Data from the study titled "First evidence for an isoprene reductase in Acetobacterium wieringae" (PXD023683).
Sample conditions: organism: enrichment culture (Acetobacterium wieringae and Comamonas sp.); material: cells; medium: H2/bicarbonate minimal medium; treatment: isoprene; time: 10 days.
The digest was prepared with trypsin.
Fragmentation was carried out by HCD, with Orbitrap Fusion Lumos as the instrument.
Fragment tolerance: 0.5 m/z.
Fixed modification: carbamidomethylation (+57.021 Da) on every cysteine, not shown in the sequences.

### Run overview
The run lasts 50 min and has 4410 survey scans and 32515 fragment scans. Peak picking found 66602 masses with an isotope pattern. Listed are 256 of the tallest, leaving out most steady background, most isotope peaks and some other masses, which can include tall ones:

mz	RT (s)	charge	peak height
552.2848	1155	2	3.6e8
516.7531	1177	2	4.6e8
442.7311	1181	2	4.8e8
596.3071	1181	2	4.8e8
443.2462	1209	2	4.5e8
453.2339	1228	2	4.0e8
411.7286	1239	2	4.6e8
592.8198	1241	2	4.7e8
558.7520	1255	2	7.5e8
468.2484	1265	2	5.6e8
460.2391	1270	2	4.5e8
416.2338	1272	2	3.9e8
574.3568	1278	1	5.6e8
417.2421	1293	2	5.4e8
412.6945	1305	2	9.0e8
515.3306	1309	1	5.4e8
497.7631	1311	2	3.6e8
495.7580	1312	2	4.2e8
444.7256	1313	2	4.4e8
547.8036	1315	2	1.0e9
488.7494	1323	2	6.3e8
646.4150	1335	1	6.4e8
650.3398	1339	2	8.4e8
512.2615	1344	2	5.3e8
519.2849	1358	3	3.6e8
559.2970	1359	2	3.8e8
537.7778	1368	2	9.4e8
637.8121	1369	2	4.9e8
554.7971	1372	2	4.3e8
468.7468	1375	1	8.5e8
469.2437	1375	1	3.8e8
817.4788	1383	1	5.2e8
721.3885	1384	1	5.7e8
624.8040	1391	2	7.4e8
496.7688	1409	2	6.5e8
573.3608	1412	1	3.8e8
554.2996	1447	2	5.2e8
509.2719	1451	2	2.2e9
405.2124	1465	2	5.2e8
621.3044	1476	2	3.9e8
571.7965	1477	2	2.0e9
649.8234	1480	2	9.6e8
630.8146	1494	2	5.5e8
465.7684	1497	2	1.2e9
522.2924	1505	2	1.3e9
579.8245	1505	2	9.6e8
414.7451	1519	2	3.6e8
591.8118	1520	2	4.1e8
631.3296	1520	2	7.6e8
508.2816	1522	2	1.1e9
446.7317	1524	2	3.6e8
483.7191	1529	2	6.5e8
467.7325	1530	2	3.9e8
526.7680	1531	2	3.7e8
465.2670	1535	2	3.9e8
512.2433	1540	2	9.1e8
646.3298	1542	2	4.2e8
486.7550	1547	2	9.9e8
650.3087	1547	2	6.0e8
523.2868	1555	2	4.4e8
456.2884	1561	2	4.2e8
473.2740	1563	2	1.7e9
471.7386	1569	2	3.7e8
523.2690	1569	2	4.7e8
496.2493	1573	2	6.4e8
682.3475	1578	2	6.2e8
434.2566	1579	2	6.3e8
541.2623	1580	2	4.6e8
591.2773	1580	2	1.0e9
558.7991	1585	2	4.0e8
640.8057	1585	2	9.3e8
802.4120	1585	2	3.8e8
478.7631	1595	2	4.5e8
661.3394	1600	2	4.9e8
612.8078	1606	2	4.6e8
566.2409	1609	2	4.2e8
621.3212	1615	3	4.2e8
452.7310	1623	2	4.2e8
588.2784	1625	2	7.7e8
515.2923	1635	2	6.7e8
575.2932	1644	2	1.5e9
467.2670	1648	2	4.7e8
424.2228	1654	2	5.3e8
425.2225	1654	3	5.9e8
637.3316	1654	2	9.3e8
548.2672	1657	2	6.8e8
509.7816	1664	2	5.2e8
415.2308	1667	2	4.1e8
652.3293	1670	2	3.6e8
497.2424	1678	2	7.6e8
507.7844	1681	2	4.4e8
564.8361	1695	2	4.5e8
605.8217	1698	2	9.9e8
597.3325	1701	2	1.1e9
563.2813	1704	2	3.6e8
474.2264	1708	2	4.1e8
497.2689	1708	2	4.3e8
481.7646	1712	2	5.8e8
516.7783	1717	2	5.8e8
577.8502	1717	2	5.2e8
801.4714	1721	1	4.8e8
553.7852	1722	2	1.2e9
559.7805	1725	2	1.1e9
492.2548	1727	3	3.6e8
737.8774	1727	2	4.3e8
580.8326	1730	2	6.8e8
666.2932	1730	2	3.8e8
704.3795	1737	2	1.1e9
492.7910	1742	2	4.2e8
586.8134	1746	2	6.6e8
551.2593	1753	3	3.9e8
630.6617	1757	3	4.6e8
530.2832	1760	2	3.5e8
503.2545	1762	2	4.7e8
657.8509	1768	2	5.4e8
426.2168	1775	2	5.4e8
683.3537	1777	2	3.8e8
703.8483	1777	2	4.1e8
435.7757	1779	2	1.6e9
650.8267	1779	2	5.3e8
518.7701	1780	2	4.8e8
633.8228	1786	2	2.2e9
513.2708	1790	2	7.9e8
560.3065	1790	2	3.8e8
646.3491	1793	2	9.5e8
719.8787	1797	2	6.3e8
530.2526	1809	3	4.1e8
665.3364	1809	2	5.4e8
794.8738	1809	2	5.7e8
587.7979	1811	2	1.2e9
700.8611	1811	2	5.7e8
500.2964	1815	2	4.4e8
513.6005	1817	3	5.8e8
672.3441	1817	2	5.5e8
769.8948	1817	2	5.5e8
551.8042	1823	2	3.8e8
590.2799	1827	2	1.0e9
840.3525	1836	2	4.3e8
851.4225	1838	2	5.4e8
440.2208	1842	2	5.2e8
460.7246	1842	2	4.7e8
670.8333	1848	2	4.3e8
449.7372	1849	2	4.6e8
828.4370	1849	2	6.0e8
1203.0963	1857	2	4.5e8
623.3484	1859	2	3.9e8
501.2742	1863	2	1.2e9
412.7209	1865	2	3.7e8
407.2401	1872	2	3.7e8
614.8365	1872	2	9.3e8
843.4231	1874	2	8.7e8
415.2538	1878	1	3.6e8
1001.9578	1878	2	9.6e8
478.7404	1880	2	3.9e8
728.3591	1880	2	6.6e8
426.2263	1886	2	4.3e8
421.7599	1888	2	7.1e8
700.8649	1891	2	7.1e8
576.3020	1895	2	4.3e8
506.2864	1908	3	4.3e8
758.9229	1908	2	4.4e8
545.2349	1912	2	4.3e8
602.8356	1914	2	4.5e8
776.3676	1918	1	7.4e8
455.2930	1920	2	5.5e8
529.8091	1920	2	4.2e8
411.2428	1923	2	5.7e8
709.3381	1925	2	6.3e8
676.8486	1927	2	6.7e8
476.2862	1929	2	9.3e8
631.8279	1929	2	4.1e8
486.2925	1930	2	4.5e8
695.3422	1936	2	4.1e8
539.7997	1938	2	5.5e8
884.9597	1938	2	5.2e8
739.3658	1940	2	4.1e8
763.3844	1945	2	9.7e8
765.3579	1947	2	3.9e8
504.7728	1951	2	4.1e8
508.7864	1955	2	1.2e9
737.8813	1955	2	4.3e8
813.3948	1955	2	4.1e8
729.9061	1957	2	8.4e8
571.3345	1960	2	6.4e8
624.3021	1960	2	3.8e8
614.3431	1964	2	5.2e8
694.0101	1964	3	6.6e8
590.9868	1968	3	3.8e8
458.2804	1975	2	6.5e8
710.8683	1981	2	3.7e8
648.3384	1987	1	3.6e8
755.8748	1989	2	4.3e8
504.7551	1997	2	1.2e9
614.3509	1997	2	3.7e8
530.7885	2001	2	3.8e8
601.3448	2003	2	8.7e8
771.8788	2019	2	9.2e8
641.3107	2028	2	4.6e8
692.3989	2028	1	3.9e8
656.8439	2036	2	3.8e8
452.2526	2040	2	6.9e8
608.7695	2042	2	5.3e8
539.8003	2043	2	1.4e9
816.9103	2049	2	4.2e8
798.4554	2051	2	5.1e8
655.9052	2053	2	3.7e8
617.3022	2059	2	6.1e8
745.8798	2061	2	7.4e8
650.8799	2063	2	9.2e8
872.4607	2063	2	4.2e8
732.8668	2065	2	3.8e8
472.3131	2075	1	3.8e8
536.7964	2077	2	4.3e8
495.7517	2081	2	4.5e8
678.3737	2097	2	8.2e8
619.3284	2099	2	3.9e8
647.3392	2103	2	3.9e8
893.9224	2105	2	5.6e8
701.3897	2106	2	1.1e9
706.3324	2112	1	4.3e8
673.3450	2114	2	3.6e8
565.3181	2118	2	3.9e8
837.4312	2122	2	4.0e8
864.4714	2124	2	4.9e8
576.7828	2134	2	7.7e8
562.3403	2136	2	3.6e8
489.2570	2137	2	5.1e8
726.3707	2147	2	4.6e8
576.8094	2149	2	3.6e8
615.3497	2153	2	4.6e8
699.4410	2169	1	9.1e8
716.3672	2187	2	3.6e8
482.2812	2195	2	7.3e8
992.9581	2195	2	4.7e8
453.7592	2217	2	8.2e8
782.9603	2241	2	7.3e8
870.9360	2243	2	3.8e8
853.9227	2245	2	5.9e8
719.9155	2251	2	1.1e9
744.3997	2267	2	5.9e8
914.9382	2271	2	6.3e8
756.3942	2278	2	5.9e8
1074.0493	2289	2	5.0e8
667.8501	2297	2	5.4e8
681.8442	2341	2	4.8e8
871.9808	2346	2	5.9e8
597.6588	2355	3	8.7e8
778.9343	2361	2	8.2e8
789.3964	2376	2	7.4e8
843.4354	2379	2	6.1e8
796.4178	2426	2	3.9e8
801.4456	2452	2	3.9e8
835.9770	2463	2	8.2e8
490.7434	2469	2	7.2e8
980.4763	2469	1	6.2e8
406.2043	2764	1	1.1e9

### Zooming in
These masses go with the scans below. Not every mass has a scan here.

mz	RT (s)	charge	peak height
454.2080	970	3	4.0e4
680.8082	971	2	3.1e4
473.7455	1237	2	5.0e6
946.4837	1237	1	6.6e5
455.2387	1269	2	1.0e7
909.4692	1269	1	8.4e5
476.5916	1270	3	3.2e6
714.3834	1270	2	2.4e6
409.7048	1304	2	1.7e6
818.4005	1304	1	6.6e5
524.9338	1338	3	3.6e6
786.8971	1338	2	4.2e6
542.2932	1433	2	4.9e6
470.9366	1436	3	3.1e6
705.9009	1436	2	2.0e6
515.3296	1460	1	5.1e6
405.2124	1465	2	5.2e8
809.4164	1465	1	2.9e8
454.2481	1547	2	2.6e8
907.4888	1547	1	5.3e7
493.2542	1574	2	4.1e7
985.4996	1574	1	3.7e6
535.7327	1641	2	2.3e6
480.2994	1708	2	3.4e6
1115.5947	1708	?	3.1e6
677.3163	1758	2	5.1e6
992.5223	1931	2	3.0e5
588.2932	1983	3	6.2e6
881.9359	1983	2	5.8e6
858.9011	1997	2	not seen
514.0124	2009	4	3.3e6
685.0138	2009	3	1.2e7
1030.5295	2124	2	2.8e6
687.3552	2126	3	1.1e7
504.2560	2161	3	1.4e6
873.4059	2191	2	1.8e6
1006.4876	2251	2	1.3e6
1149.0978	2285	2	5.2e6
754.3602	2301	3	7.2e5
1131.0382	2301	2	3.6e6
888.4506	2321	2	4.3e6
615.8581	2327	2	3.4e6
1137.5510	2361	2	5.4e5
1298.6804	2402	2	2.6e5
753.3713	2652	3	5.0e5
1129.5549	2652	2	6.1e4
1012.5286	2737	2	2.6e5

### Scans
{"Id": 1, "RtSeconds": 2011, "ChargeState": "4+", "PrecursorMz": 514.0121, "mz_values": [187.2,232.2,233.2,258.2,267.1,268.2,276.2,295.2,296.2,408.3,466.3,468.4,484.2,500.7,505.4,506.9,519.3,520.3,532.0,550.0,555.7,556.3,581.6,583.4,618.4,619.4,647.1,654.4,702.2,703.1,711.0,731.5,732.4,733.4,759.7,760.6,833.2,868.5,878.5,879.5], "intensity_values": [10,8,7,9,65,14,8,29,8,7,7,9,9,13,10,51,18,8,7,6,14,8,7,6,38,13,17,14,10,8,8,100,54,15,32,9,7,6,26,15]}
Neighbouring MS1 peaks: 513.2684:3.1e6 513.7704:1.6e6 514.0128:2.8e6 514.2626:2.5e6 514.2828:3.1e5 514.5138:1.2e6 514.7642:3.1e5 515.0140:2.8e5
Explained peaks:
232.2 y2
484.2 y4
583.4 y5
654.4 y6
868.5 y8
532.0 y10 2+
581.6 y11 2+
647.1 y12 2+
711.0 y13 2+
759.7 y14 2+
506.9 y14 3+
833.2 y15 2+
555.7 y15 3+
276.2 b3
466.3 y4-H2O
258.2 b3-H2O
Best hit: SSTLFPQMVGHTIAVHDGR, 0.99

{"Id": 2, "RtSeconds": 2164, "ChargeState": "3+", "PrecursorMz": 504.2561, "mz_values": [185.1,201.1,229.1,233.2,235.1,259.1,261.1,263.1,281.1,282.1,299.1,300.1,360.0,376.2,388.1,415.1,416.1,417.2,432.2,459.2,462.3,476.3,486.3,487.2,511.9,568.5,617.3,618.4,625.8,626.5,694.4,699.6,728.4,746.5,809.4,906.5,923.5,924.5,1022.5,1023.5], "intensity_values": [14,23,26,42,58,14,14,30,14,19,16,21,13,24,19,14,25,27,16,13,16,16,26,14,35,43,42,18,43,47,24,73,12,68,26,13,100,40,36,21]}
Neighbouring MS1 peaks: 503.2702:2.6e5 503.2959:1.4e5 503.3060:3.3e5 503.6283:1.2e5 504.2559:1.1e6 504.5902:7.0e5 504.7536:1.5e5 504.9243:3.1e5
Explained peaks:
432.2 y3
694.4 y5
809.4 y6
923.5 y7
462.3 y7 2+
1022.5 y8
511.9 y8 2+
568.5 y9 2+
625.8 y10 2+
699.6 y11 2+
261.1 b2
376.2 b3
259.1 y2-NH3
906.5 y7-NH3
233.2 a2
924.5 y7 13C
1023.5 y8 13C
Best hit: IFDLVNDFDREK, 0.99

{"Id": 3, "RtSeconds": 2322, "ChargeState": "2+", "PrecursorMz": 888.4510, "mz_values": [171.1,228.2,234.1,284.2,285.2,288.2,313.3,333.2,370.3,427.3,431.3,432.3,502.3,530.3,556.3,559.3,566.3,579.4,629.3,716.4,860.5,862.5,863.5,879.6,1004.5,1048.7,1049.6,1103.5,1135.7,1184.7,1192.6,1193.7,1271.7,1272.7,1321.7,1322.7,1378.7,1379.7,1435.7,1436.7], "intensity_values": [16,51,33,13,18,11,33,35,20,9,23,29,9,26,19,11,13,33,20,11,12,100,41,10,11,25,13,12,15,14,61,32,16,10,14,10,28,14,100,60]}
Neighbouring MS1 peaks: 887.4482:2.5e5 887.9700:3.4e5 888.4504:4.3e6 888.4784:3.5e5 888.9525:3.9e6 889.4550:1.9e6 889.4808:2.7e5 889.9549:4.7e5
Explained peaks:
234.1 y2
333.2 y3
432.3 y4
579.4 y5
862.5 y7
1048.7 y9
1135.7 y10
1192.6 y11
1321.7 y12
1378.7 y13
1435.7 y14
171.1 b2
228.2 b3
559.3 y10-H2O 2+
566.3 b7-H2O
313.3 a4
370.3 a5
427.3 a6
556.3 a7
879.6 p-H2O 2+
863.5 y7 13C
1049.6 y9 13C
1193.7 y11 13C
1322.7 y12 13C
1379.7 y13 13C
1436.7 y14 13C
Best hit: GLGIGGEGSGEPWFVVSK, 0.99

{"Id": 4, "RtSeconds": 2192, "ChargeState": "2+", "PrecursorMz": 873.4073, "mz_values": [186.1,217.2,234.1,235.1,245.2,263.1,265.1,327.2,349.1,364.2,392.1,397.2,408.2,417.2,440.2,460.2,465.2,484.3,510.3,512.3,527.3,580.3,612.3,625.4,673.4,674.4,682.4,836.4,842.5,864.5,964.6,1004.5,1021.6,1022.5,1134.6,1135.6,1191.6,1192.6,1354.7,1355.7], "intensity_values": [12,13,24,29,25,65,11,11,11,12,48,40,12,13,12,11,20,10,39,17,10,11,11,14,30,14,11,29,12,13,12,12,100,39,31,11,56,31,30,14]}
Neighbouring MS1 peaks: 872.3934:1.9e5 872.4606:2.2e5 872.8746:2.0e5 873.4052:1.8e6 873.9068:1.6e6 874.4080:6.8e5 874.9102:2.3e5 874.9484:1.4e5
Explained peaks:
234.1 y2
397.2 y3
510.3 y4
673.4 y5
836.4 y6
964.6 y7
1021.6 y8
1134.6 y9
1191.6 y10
1354.7 y11
263.1 b2
392.1 b3
612.3 b5
217.2 y2-NH3
1004.5 y8-NH3
245.2 b2-H2O
235.1 a2
364.2 a3
527.3 a4
864.5 p-H2O 2+
674.4 y5 13C
1022.5 y8 13C
1135.6 y9 13C
1192.6 y10 13C
1355.7 y11 13C
Best hit: FDEYGIGQYYLYSK, 0.99

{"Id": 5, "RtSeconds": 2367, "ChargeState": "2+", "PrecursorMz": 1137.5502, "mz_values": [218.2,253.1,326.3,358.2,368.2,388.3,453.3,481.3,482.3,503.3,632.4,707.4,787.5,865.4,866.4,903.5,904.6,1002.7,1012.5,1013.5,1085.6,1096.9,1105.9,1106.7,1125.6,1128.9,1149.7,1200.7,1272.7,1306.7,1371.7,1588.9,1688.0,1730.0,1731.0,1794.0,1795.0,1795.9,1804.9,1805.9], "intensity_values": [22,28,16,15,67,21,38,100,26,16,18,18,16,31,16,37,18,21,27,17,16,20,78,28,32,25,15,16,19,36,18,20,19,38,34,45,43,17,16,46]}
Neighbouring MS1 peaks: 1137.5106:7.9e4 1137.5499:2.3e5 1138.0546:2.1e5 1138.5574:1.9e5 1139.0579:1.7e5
Explained peaks:
218.2 y2
388.3 y4
503.3 y5
632.4 y6
903.5 y9
1002.7 y10
1149.7 y11
1794.0 y17
253.1 b2
368.2 b3
481.3 b4
707.4 b6
865.4 b8
1012.5 b9
1125.6 b10
1272.7 b11
1371.7 b12
453.3 a4
1128.9 p-H2O 2+
482.3 b4 13C
866.4 b8 13C
904.6 y9 13C
1013.5 b9 13C
1795.0 y17 13C
Best hit: HDDLPESAFLM[Oxidation]VGTIEDAVAK, 0.99

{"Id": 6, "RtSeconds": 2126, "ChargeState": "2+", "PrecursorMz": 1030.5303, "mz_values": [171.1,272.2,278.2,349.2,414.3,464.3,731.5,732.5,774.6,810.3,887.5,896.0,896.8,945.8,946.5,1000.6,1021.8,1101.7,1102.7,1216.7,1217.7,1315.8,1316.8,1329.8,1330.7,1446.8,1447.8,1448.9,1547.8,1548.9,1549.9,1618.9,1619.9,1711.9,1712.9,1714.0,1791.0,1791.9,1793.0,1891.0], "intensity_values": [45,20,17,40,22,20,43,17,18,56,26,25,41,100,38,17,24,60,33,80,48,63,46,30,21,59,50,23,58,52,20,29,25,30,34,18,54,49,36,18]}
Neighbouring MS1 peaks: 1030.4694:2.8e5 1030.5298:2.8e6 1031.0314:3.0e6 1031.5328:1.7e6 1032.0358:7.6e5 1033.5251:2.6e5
Explained peaks:
278.2 y2
349.2 y3
464.3 y4
731.5 y7
887.5 y8
1000.6 y9
1101.7 y10
1216.7 y11
1315.8 y12
1446.8 y13
1547.8 y14
774.6 y14 2+
1618.9 y15
810.3 y15 2+
1791.0 y17
896.0 y17 2+
945.8 y18 2+
171.1 b2
1329.8 b13
1711.9 b17
414.3 a5
1021.8 p-H2O 2+
732.5 y7 13C
1102.7 y10 13C
1217.7 y11 13C
1316.8 y12 13C
1330.7 b13 13C
1447.8 y13 13C
1548.9 y14 13C
1619.9 y15 13C
1712.9 b17 13C
1791.9 y17 13C
Best hit: AVVGDATMVDTLRPAVDAMK, 0.99

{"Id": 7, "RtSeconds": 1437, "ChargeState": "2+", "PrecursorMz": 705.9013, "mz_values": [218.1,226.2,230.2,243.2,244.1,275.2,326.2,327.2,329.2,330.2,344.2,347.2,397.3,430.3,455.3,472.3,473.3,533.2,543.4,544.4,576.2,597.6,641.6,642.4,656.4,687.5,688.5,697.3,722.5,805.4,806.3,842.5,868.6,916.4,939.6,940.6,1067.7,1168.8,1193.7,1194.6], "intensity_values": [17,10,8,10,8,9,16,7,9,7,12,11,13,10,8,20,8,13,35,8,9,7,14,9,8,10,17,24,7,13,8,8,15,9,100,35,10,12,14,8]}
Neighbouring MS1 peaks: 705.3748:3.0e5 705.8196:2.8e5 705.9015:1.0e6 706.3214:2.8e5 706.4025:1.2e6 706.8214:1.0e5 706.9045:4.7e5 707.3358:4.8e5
Explained peaks:
218.1 y2
347.2 y3
543.4 y5
656.4 y6
842.5 y8
939.6 y9
1067.7 y10
1168.8 y11
243.2 b2
344.2 b3
472.3 b4
868.6 b8
1193.7 b11
597.6 b11 2+
226.2 b2-NH3
326.2 b3-H2O
455.3 b4-NH3
473.3 b4 13C
544.4 y5 13C
940.6 y9 13C
1194.6 b11 13C
Best hit: KNTKPGELPVEAK, 0.99

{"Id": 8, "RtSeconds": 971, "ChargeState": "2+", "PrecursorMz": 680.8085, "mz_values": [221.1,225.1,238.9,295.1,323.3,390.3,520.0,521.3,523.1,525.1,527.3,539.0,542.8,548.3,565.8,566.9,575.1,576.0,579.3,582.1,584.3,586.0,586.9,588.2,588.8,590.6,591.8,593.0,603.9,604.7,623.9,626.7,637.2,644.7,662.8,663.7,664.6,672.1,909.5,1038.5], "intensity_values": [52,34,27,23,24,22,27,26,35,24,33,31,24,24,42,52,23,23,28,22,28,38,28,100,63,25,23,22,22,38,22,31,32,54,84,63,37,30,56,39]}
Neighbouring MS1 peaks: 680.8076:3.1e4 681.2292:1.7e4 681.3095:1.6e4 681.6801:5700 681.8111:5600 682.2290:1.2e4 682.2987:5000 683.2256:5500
Explained peaks:
390.3 y4
527.3 y5
909.5 y9
1038.5 y10
520.0 y10 2+
323.3 b3
579.3 y11-H2O 2+
521.3 b5-H2O
295.1 a3
672.1 p-H2O 2+
Best hit: GQHESASHHASGR, 0.99

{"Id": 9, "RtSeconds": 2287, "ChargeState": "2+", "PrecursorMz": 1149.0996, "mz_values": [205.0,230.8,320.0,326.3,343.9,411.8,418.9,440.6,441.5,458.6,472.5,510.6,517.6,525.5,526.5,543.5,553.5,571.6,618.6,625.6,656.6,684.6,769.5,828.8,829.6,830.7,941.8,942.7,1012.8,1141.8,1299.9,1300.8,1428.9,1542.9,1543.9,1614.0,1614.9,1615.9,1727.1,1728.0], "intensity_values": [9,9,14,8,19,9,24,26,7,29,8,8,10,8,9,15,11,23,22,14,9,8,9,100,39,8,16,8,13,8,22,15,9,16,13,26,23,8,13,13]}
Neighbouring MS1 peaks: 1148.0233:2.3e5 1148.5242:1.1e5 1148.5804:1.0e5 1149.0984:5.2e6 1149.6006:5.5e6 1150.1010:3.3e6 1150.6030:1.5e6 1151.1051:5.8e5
Explained peaks:
517.6 y5
618.6 y6
828.8 y8
941.8 y9
1012.8 y10
1141.8 y11
1299.9 y13
1428.9 y14
1542.9 y15
1614.0 y16
1727.1 y17
458.6 b4
571.6 b5
684.6 b6
326.3 b3-NH3
440.6 b4-H2O
553.5 b5-H2O
543.5 a5
656.6 a6
829.6 y8 13C
942.7 y9 13C
1300.8 y13 13C
1543.9 y15 13C
1614.9 y16 13C
1728.0 y17 13C
Best hit: EVNDIIANEGTEALPITVVDGK, 0.99

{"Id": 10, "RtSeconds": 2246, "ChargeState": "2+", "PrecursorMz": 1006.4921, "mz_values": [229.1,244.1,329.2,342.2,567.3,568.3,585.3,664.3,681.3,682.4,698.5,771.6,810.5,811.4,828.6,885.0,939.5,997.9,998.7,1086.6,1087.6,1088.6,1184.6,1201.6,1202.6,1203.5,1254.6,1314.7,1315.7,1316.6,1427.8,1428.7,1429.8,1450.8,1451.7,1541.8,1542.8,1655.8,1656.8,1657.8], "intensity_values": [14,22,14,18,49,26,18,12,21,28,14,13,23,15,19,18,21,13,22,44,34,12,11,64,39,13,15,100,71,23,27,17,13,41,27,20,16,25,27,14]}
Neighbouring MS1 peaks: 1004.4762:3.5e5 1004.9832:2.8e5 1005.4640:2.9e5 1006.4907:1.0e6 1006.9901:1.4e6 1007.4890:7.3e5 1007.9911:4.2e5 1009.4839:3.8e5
Explained peaks:
567.3 y5
682.4 y6
810.5 y7
939.5 y8
1086.6 y9
1201.6 y10
1314.7 y11
1427.8 y12
1541.8 y13
771.6 y13 2+
1655.8 y14
828.6 y14 2+
885.0 y15 2+
244.1 b3
585.3 b6
698.5 b7
811.4 b8
229.1 y2-NH3
664.3 y6-H2O
681.3 b7-NH3
329.2 a4
1184.6 b11-H2O or y10-NH3
1087.6 y9 13C
1315.7 y11 13C
1542.8 y13 13C
1656.8 y14 13C
Best hit: GADINNILDFEKDYASAR, 0.99

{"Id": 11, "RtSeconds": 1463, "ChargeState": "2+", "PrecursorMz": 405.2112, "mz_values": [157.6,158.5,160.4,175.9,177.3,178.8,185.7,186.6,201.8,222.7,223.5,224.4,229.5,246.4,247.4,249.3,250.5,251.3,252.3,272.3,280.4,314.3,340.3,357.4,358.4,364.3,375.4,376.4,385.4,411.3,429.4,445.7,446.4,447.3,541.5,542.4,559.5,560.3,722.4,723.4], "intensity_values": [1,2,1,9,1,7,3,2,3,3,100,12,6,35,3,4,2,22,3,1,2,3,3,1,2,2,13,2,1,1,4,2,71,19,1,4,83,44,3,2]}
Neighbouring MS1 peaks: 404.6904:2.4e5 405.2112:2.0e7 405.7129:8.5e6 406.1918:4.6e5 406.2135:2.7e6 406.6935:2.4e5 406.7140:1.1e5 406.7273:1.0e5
Explained peaks:
246.4 y2
375.4 y3
446.4 y4
559.5 y5
722.4 y6
251.3 b2
358.4 y3-NH3
429.4 y4-NH3
542.4 y5-NH3
376.4 y3 13C
447.3 y4 13C
723.4 y6 13C
Best hit: SYIAEAR, 0.99

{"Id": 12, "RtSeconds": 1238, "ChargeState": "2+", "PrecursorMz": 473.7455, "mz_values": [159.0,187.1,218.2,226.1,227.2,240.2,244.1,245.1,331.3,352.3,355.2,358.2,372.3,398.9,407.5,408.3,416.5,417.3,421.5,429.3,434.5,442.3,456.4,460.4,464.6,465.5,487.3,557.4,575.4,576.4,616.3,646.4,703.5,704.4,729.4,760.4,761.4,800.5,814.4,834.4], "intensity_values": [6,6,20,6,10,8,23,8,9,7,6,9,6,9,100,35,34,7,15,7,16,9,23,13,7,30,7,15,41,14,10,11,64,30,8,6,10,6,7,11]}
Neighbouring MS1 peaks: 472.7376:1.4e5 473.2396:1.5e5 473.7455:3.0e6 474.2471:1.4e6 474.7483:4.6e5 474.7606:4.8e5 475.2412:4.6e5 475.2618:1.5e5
Explained peaks:
218.2 y2
331.3 y3
460.4 y4
575.4 y5
703.5 y6
352.3 y6 2+
416.5 y7 2+
244.1 b2
372.3 b3
487.3 b4
616.3 b5
729.4 b6
800.5 b7
442.3 y4-H2O
557.4 y5-H2O
814.4 y7-NH3
226.1 b2-H2O
227.2 b2-NH3
355.2 b3-NH3
576.4 y5 13C
704.4 y6 13C
Best hit: DQKDELAK, 0.99

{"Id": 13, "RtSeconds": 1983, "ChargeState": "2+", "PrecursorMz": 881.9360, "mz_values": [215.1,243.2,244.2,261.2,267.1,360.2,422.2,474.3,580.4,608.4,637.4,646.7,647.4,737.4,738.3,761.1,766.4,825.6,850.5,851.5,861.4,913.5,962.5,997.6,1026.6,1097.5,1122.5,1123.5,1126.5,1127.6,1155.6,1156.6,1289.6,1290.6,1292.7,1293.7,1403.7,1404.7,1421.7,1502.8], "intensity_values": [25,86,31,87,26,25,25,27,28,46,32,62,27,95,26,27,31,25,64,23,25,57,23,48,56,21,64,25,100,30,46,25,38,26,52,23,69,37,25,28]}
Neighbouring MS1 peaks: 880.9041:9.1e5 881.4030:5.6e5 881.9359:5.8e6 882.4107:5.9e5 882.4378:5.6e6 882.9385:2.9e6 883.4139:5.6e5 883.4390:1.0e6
Explained peaks:
261.2 y2
360.2 y3
474.3 y4
637.4 y5
766.4 y6
913.5 y7
1026.6 y8
1155.6 y9
1292.7 y10
646.7 y10 2+
1421.7 y11
761.1 y12 2+
825.6 y13 2+
243.2 b2
608.4 b5
737.4 b6
850.5 b7
997.6 b8
1126.5 b9
1289.6 b10
1403.7 b11
1502.8 b12
215.1 a2
580.4 a5
738.3 b6 13C
851.5 b7 13C
1127.6 b9 13C
1156.6 y9 13C
1290.6 b10 13C
1293.7 y10 13C
1404.7 b11 13C
Best hit: IEVEHELFEYNVNK, 0.99

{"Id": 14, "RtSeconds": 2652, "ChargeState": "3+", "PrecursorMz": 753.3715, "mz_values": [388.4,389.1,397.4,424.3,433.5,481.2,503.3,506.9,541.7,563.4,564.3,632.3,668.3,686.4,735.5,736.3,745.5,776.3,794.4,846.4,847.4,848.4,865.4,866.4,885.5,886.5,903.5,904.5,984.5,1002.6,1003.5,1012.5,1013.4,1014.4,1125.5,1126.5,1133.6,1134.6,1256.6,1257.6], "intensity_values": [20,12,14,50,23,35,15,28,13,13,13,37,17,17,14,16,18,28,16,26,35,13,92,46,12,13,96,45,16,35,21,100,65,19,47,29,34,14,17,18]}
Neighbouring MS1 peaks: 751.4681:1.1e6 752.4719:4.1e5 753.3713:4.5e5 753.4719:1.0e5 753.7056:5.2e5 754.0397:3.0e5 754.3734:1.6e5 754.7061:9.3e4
Compared with scan 5, the neutral mass is about 15.99 Da lighter. The peaks in common include that scan's b8, b9, b10, y4, y5, y6, y9 and y10. Moved by the same mass: that scan's b11 to 1256.6, y11 to 1133.6.
Explained peaks:
388.4 y4
503.3 y5
632.3 y6
745.5 y7
846.4 y8
903.5 y9
1002.6 y10
1133.6 y11
481.2 b4
794.4 b7
865.4 b8
433.5 b8 2+
1012.5 b9
506.9 b9 2+
1125.5 b10
563.4 b10 2+
1256.6 b11
885.5 y9-H2O
886.5 y9-NH3
847.4 b8-H2O
984.5 a9
776.3 y15 2+ or b7-H2O
848.4 b8-H2O 13C
866.4 b8 13C
904.5 y9 13C
1013.4 b9 13C
1126.5 b10 13C
1134.6 y11 13C
Best hit: HDDLPESAFLMVGTIEDAVAK, 0.99

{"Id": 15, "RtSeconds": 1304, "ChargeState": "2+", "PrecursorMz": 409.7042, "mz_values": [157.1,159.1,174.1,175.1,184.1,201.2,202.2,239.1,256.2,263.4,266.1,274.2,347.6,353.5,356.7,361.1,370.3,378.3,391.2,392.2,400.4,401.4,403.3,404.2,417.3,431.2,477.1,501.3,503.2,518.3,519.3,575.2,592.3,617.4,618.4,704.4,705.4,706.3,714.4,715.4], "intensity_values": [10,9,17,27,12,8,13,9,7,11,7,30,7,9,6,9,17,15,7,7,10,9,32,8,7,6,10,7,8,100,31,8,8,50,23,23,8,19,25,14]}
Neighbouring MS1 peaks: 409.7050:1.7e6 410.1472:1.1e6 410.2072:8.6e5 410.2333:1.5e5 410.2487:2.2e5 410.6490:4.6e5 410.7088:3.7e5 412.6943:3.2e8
Explained peaks:
175.1 y1
274.2 y2
403.3 y3
518.3 y4
617.4 y5
704.4 y6
202.2 b2
256.2 y2-H2O
501.3 y4-NH3
184.1 b2-H2O
174.1 a2
404.2 y3 13C
519.3 y4 13C
618.4 y5 13C
705.4 y6 13C
Best hit: NSVDEVR, 0.98

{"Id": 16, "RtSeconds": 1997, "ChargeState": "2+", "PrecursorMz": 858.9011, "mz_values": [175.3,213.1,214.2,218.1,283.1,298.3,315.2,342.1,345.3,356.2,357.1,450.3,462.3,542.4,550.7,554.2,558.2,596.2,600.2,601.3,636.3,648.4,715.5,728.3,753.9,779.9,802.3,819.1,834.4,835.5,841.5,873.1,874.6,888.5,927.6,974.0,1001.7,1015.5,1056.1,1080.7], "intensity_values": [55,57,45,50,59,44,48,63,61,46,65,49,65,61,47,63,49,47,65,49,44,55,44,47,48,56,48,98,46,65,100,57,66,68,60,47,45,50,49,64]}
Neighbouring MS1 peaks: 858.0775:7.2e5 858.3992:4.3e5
Explained peaks: nothing assigned
Best hit: unidentified

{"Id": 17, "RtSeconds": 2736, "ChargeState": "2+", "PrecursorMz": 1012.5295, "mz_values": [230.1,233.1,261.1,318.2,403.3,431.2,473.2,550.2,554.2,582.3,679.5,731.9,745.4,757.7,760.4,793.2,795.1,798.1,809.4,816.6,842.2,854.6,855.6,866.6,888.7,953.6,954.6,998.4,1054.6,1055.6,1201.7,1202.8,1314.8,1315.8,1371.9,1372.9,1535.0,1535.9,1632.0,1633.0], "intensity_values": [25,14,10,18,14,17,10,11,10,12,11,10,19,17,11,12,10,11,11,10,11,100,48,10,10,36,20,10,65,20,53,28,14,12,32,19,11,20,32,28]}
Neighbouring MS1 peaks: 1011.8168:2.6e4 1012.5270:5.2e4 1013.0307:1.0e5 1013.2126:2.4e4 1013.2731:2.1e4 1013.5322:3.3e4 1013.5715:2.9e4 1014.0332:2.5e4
Explained peaks:
854.6 y7
953.6 y8
1054.6 y9
1201.7 y10
1314.8 y11
1371.9 y12
1535.0 y13
1632.0 y14
816.6 y14 2+
230.1 b2
473.2 b4-NH3
855.6 y7 13C
954.6 y8 13C
1055.6 y9 13C
1202.8 y10 13C
1315.8 y11 13C
1372.9 y12 13C
1633.0 y14 13C
Best hit: DNYPYGLFTVPLEQIVR, 0.99

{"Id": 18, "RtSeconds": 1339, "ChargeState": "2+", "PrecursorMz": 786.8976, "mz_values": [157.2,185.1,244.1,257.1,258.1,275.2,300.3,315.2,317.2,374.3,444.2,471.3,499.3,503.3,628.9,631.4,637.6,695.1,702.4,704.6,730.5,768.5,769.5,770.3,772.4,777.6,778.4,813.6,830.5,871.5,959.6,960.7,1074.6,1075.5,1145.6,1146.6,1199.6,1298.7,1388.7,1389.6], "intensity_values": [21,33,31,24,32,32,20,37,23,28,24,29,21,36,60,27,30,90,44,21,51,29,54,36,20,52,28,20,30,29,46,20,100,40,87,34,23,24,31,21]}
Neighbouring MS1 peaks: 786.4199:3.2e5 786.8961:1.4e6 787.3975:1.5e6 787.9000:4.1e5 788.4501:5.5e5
Explained peaks:
275.2 y2
374.3 y3
503.3 y4
631.4 y5
702.4 y6
830.5 y7
959.6 y8
1074.6 y9
1145.6 y10
637.6 y11 2+
1388.7 y12
695.1 y12 2+
730.5 y13 2+
185.1 b2
300.3 b3
499.3 b5
871.5 b8
1199.6 b11
1298.7 b12
257.1 y2-H2O
258.1 y2-NH3
813.6 y7-NH3
157.2 a2
471.3 a5
777.6 p-H2O 2+
960.7 y8 13C
1075.5 y9 13C
1146.6 y10 13C
1389.6 y12 13C
Best hit: IADQADEQAKEVQK, 0.99

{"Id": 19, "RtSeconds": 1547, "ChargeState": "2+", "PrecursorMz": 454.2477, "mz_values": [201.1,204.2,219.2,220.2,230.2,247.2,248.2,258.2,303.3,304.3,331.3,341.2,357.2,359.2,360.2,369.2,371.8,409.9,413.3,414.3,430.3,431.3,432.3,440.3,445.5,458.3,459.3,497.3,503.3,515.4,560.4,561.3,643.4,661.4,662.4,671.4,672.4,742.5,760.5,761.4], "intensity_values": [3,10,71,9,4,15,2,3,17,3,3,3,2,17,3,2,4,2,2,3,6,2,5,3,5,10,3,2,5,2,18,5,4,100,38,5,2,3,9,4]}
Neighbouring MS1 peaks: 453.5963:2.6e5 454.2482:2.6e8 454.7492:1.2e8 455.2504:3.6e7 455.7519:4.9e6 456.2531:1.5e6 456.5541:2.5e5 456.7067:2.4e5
Explained peaks:
204.2 y2
303.3 y3
432.3 y4
503.3 y5
560.4 y6
661.4 y7
760.5 y8
247.2 b2
761.4 b8
414.3 y4-H2O
643.4 y7-H2O
742.5 y8-H2O
458.3 b5-H2O
219.2 a2
459.3 b5-H2O 13C
561.3 y6 13C
662.4 y7 13C
Best hit: FVTGAEVGK, 0.99

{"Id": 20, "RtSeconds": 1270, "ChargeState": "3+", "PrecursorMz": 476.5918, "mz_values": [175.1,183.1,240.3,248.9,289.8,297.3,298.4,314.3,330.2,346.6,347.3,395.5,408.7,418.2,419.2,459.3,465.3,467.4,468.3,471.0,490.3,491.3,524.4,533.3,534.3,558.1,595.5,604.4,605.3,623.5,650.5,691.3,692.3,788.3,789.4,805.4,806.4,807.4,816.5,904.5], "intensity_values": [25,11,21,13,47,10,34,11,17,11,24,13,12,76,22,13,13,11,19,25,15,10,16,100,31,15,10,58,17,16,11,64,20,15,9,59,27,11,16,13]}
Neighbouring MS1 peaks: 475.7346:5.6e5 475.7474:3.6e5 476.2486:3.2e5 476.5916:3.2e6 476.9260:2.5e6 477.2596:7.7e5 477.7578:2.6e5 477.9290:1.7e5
Explained peaks:
175.1 y1
347.3 y3
418.2 y4
533.3 y5
604.4 y6
691.3 y7
346.6 y7 2+
805.4 y8
904.5 y9
558.1 y11 2+
650.5 y13 2+
314.3 b3
524.4 b5
623.5 b6
330.2 y3-NH3
788.3 y8-NH3
297.3 b3-NH3
595.5 a6
419.2 y4 13C
534.3 y5 13C
605.3 y6 13C
692.3 y7 13C
789.4 y8-NH3 13C
806.4 y8 13C
Best hit: KGKPIVNSADAGDR, 0.99

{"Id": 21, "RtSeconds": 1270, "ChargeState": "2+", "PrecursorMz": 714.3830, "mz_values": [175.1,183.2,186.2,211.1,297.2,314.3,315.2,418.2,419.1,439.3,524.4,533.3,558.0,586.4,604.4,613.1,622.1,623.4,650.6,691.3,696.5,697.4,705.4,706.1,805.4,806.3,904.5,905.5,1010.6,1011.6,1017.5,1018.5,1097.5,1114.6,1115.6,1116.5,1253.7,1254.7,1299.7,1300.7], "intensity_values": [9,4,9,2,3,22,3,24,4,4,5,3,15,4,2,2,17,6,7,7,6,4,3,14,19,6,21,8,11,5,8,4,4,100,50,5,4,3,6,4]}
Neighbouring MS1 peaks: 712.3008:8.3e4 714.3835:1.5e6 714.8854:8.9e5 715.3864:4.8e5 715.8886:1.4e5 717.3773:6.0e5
The same neutral mass as scan 20, in a different charge state and at about the same time. Shared peaks include scan 20's y4, y5, y6, y7, y8, y9, y11 2+ and y13 2+.
Explained peaks:
175.1 y1
418.2 y4
533.3 y5
604.4 y6
691.3 y7
805.4 y8
904.5 y9
1017.5 y10
1114.6 y11
558.0 y11 2+
622.1 y12 2+
1299.7 y13
650.6 y13 2+
186.2 b2
314.3 b3
524.4 b5
623.4 b6
1010.6 b10
1253.7 b13
586.4 y6-H2O
1097.5 y11-NH3
297.2 b3-NH3
705.4 p-H2O 2+
706.1 p-NH3 2+
419.1 y4 13C
806.3 y8 13C
905.5 y9 13C
1011.6 b10 13C
1018.5 y10 13C
1115.6 y11 13C
1254.7 b13 13C
1300.7 y13 13C
Best hit: KGKPIVNSADAGDR, 0.99

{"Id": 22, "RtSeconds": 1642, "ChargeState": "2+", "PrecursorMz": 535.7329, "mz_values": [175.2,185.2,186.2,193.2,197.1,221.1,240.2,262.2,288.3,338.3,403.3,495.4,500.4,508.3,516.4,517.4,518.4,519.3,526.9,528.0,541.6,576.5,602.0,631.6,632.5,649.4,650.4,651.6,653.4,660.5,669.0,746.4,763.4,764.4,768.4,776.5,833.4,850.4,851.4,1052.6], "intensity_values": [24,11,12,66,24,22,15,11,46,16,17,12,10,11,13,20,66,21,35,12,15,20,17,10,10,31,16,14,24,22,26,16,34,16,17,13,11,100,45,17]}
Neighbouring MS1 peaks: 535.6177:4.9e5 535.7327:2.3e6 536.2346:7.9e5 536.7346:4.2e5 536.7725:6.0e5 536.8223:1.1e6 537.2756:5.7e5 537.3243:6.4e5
Explained peaks:
175.2 y1
288.3 y2
403.3 y3
518.4 y4
649.4 y5
763.4 y6
850.4 y7
221.1 b2
833.4 y7-NH3
193.2 a2
526.9 p-H2O 2+
519.3 y4 13C
650.4 y5 13C
764.4 y6 13C
851.4 y7 13C
Best hit: GYSNMDDLR, 0.99

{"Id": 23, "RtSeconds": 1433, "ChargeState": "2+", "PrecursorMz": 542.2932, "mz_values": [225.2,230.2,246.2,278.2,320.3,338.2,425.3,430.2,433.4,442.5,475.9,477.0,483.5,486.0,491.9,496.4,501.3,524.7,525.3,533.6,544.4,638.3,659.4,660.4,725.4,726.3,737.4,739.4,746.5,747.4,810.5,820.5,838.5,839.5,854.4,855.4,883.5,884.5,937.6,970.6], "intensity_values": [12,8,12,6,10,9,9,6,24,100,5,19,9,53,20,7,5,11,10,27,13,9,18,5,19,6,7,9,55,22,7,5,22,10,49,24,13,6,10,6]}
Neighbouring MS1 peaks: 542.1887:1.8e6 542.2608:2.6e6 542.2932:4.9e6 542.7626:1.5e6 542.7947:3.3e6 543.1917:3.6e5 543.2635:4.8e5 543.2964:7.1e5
Explained peaks:
246.2 y2
544.4 y6
659.4 y7
746.5 y8
883.5 y9
442.5 y9 2+
970.6 y10
486.0 y10 2+
338.2 b3
425.3 b4
725.4 b8
838.5 b9
937.6 b10
433.4 y9-H2O 2+
477.0 y10-H2O 2+
320.3 b3-H2O
820.5 b9-H2O
810.5 a9
533.6 p-H2O 2+
660.4 y7 13C
726.3 b8 13C
747.4 y8 13C
839.5 b9 13C
884.5 y9 13C
Best hit: LSHSDAGGLVK, 0.99

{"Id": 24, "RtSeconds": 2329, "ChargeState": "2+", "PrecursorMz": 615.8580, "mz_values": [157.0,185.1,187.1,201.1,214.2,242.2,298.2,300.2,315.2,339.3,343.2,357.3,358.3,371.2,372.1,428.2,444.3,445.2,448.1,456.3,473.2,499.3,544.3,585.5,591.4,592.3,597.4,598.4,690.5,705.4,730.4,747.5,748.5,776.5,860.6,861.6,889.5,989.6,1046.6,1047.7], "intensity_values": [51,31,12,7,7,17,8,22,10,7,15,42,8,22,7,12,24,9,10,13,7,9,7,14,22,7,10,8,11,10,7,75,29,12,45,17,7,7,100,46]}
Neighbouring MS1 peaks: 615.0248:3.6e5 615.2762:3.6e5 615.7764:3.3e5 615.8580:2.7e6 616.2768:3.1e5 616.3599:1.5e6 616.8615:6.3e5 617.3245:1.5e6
Explained peaks:
357.3 y3
444.3 y4
591.4 y5
690.5 y6
747.5 y7
860.6 y8
989.6 y9
1046.6 y10
185.1 b2
242.2 b3
371.2 b4
339.3 y3-H2O
730.4 y7-NH3
157.0 a2
214.2 a3
343.2 a4
456.3 a5
358.3 y3 13C
372.1 b4 13C
445.2 y4 13C
592.3 y5 13C
748.5 y7 13C
861.6 y8 13C
1047.7 y10 13C
Best hit: ALGELGVFSPLK, 0.99

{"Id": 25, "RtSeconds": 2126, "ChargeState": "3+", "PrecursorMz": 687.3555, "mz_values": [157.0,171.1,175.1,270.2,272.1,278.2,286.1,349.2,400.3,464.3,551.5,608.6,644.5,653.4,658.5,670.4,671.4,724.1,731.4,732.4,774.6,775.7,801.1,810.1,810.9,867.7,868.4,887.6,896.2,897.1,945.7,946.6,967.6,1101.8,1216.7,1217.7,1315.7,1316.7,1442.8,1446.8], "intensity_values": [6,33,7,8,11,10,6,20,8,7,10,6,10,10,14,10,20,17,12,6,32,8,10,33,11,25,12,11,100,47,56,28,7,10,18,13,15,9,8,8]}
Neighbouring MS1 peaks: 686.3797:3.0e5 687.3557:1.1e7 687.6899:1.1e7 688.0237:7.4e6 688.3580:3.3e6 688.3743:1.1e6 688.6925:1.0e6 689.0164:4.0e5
The same neutral mass as scan 6, at another charge and at about the same time. Shared peaks include scan 6's y10, y11, y12, y13, y14 2+, y15 2+, y17 2+ and y18 2+.
Explained peaks:
278.2 y2
349.2 y3
175.1 y3 2+
464.3 y4
731.4 y7
1101.8 y10
551.5 y10 2+
1216.7 y11
608.6 y11 2+
1315.7 y12
658.5 y12 2+
1446.8 y13
724.1 y13 2+
774.6 y14 2+
810.1 y15 2+
867.7 y16 2+
896.2 y17 2+
945.7 y18 2+
171.1 b2
270.2 b3
801.1 y15-H2O 2+
887.6 y8 or y17-NH3 2+
732.4 y7 13C
1217.7 y11 13C
1316.7 y12 13C
Best hit: AVVGDATMVDTLRPAVDAMK, 0.99

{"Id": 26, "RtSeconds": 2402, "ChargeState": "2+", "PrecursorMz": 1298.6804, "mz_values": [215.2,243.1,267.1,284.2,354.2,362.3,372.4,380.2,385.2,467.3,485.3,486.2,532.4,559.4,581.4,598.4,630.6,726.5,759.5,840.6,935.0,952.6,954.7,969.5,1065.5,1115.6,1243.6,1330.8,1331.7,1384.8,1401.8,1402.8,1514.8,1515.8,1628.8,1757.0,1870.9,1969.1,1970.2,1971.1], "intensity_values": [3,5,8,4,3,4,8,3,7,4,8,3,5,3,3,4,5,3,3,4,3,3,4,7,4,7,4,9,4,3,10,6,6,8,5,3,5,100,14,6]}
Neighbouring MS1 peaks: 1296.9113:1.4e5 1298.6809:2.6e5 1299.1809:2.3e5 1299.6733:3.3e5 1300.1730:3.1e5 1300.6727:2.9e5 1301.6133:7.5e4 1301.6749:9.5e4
Explained peaks:
559.4 y5
630.6 y6
759.5 y7
1115.6 y10
1243.6 y11
1330.8 y12
1401.8 y13
1514.8 y14
1757.0 y16
1870.9 y17
243.1 b2
372.4 b3
485.3 b4
598.4 b5
726.5 b6
840.6 b7
969.5 b8
1384.8 y13-NH3
354.2 b3-H2O
467.3 b4-H2O
581.4 b5-NH3
952.6 b8-NH3
1065.5 b9-NH3
215.2 a2
486.2 b4 13C
1331.7 y12 13C
1402.8 y13 13C
Best hit: ELEILQNELLASQNELEANQAVK, 0.99

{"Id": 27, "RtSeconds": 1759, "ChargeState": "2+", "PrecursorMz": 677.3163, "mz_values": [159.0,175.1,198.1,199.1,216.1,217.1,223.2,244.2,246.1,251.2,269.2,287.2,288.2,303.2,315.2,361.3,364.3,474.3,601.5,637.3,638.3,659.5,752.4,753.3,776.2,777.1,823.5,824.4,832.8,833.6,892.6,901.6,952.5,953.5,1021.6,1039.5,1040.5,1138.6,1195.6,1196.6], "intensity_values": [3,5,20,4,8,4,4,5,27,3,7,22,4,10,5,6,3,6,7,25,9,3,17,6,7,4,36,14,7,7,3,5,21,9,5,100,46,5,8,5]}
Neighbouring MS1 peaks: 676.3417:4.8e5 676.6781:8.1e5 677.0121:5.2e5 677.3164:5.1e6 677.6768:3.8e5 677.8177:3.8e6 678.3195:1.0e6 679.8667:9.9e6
Explained peaks:
175.1 y1
246.1 y2
361.3 y3
474.3 y4
637.3 y5
752.4 y6
823.5 y7
952.5 y8
1039.5 y9
1138.6 y10
1195.6 y11
159.0 b2
216.1 b3
315.2 b4
1021.6 y9-H2O
198.1 b3-H2O
287.2 a4
638.3 y5 13C
753.3 y6 13C
824.4 y7 13C
953.5 y8 13C
1040.5 y9 13C
1196.6 y11 13C
Best hit: ASGVSEADYLDAR, 0.99

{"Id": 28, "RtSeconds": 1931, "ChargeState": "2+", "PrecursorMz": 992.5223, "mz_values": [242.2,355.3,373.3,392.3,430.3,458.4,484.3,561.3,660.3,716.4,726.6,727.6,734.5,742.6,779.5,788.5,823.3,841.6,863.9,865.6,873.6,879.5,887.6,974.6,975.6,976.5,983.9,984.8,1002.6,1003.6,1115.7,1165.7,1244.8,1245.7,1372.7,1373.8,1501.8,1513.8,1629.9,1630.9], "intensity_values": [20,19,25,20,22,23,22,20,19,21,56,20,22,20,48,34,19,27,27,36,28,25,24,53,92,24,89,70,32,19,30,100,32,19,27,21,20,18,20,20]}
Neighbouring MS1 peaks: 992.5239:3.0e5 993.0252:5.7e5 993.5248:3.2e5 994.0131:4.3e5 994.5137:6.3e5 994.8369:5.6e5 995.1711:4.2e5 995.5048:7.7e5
Explained peaks:
561.3 y4
873.6 y7
1002.6 y8
1115.7 y9
1244.8 y10
1372.7 y11
1629.9 y13
242.2 b2
355.3 b3
484.3 b4
1165.7 b10-NH3
841.6 a7
983.9 p-H2O 2+
1003.6 y8 13C
1245.7 y10 13C
1373.8 y11 13C
1630.9 y13 13C
Best hit: QLLEQQEIEAQIKEER, 0.99

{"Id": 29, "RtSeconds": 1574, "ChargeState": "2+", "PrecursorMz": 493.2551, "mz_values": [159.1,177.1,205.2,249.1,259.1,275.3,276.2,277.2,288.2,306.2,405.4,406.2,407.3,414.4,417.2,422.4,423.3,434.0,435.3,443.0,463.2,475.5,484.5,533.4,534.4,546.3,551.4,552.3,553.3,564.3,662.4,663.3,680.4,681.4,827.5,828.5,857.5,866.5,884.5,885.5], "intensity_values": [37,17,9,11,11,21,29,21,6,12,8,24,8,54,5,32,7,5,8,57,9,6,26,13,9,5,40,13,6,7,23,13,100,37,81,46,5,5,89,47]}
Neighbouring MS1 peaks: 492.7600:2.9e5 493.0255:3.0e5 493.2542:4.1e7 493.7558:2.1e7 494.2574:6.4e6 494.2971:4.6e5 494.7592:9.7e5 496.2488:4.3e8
Explained peaks:
275.3 y2
422.4 y3
551.4 y4
276.2 y4 2+
680.4 y5
827.5 y6
414.4 y6 2+
884.5 y7
443.0 y7 2+
159.1 b2
306.2 b3
435.3 b4
564.3 b5
533.4 y4-H2O
662.4 y5-H2O
866.5 y7-H2O
434.0 y7-H2O 2+
288.2 b3-H2O
417.2 b4-H2O
546.3 b5-H2O
405.4 y3-NH3 or y6-H2O 2+
484.5 p-H2O 2+
423.3 y3 13C
552.3 y4 13C
663.3 y5-H2O 13C
681.4 y5 13C
828.5 y6 13C
885.5 y7 13C
Best hit: TGFEEFKK, 0.95

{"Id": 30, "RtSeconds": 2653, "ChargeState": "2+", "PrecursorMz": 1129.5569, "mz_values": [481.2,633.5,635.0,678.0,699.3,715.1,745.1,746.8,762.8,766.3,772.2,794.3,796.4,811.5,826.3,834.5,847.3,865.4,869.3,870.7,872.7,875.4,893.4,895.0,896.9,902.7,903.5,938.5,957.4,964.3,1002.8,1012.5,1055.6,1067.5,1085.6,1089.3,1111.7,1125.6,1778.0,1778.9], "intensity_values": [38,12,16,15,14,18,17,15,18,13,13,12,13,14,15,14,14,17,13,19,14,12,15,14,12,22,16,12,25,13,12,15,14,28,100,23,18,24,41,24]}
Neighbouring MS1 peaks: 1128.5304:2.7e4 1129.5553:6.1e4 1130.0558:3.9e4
The same neutral mass as scan 14, at another charge and at about the same time. Shared peaks include that scan's b4, b7, b8, b9, b10 and y9.
Explained peaks:
903.5 y9
1778.0 y17
481.2 b4
794.3 b7
865.4 b8
1012.5 b9
1125.6 b10
847.3 b8-H2O
766.3 a7
1778.9 y17 13C
Best hit: HDDLPESAFLMVGTIEDAVAK, 0.90

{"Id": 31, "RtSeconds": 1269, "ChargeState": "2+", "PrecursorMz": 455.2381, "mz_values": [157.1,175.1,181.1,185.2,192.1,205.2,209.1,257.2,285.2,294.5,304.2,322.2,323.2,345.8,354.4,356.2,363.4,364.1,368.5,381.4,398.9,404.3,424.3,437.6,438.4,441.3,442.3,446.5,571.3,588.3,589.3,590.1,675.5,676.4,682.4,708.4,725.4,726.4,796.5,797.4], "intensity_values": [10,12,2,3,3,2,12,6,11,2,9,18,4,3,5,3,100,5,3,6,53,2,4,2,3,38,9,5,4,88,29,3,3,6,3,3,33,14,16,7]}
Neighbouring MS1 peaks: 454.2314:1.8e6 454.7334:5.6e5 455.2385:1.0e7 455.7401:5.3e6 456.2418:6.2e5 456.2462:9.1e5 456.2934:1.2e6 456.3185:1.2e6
Explained peaks:
175.1 y1
441.3 y3
588.3 y4
725.4 y5
363.4 y5 2+
796.5 y6
398.9 y6 2+
185.2 b2
322.2 b3
424.3 y3-NH3
571.3 y4-NH3
708.4 y5-NH3
157.1 y1-H2O or a2
304.2 y2 or b3-H2O
442.3 y3 13C
589.3 y4 13C
726.4 y5 13C
797.4 y6 13C
Best hit: IAHFHER, 0.99

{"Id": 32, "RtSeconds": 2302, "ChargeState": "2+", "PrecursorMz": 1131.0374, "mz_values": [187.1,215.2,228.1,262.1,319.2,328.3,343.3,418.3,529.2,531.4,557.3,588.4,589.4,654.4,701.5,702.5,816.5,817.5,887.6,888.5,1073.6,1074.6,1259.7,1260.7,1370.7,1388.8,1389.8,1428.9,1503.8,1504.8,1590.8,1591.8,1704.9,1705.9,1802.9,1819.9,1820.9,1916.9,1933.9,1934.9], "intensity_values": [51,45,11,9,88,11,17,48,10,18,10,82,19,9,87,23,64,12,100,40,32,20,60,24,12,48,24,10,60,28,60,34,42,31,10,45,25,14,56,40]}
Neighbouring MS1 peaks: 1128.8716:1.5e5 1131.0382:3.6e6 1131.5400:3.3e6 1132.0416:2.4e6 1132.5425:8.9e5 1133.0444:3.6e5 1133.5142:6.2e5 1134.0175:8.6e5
Explained peaks:
262.1 y2
319.2 y3
418.3 y4
531.4 y5
588.4 y6
701.5 y7
816.5 y8
887.6 y9
1073.6 y10
1259.7 y12
1388.8 y13
1503.8 y14
1590.8 y15
1704.9 y16
1819.9 y17
1933.9 y18
215.2 b2
328.3 b3
557.3 b5
1370.7 y13-H2O
1802.9 y17-NH3
1916.9 y18-NH3
654.4 b6-NH3
187.1 a2
529.2 a5
589.4 y6 13C
702.5 y7 13C
817.5 y8 13C
888.5 y9 13C
1074.6 y10 13C
1260.7 y12 13C
1389.8 y13 13C
1504.8 y14 13C
1591.8 y15 13C
1705.9 y16 13C
1820.9 y17 13C
1934.9 y18 13C
Best hit: TIINDNSDEEGWADLGLVGSR, 0.99

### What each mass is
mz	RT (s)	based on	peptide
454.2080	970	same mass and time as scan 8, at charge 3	GQHESASHHASGR
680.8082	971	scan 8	GQHESASHHASGR
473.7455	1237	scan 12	DQKDELAK
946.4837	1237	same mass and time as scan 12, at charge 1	DQKDELAK
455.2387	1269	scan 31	IAHFHER
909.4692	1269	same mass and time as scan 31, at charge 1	IAHFHER
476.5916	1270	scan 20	KGKPIVNSADAGDR
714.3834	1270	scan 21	KGKPIVNSADAGDR
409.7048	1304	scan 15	NSVDEVR
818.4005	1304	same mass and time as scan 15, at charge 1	NSVDEVR
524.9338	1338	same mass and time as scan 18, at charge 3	IADQADEQAKEVQK
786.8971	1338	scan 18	IADQADEQAKEVQK
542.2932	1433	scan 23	LSHSDAGGLVK
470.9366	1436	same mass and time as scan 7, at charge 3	KNTKPGELPVEAK
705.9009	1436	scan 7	KNTKPGELPVEAK
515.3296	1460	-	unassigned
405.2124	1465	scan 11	SYIAEAR
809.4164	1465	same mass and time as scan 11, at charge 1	SYIAEAR
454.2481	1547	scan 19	FVTGAEVGK
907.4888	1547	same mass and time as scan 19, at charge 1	FVTGAEVGK
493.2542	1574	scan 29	TGFEEFKK
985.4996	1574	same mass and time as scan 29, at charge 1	TGFEEFKK
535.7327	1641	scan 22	GYSNMDDLR
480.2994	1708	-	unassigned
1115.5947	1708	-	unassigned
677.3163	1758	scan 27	ASGVSEADYLDAR
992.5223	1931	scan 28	QLLEQQEIEAQIKEER
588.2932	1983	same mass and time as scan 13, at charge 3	IEVEHELFEYNVNK
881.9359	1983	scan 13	IEVEHELFEYNVNK
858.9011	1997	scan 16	unassigned
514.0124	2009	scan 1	SSTLFPQMVGHTIAVHDGR
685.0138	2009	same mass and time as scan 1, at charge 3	SSTLFPQMVGHTIAVHDGR
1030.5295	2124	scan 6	AVVGDATMVDTLRPAVDAMK
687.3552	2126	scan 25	AVVGDATMVDTLRPAVDAMK
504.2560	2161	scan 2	IFDLVNDFDREK
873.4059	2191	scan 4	FDEYGIGQYYLYSK
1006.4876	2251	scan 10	GADINNILDFEKDYASAR
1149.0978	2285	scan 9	EVNDIIANEGTEALPITVVDGK
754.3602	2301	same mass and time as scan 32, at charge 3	TIINDNSDEEGWADLGLVGSR
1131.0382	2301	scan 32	TIINDNSDEEGWADLGLVGSR
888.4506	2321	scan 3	GLGIGGEGSGEPWFVVSK
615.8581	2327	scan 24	ALGELGVFSPLK
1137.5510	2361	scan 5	HDDLPESAFLM[Oxidation]VGTIEDAVAK
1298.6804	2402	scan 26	ELEILQNELLASQNELEANQAVK
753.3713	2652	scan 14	HDDLPESAFLMVGTIEDAVAK
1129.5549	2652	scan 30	HDDLPESAFLMVGTIEDAVAK
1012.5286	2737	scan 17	DNYPYGLFTVPLEQIVR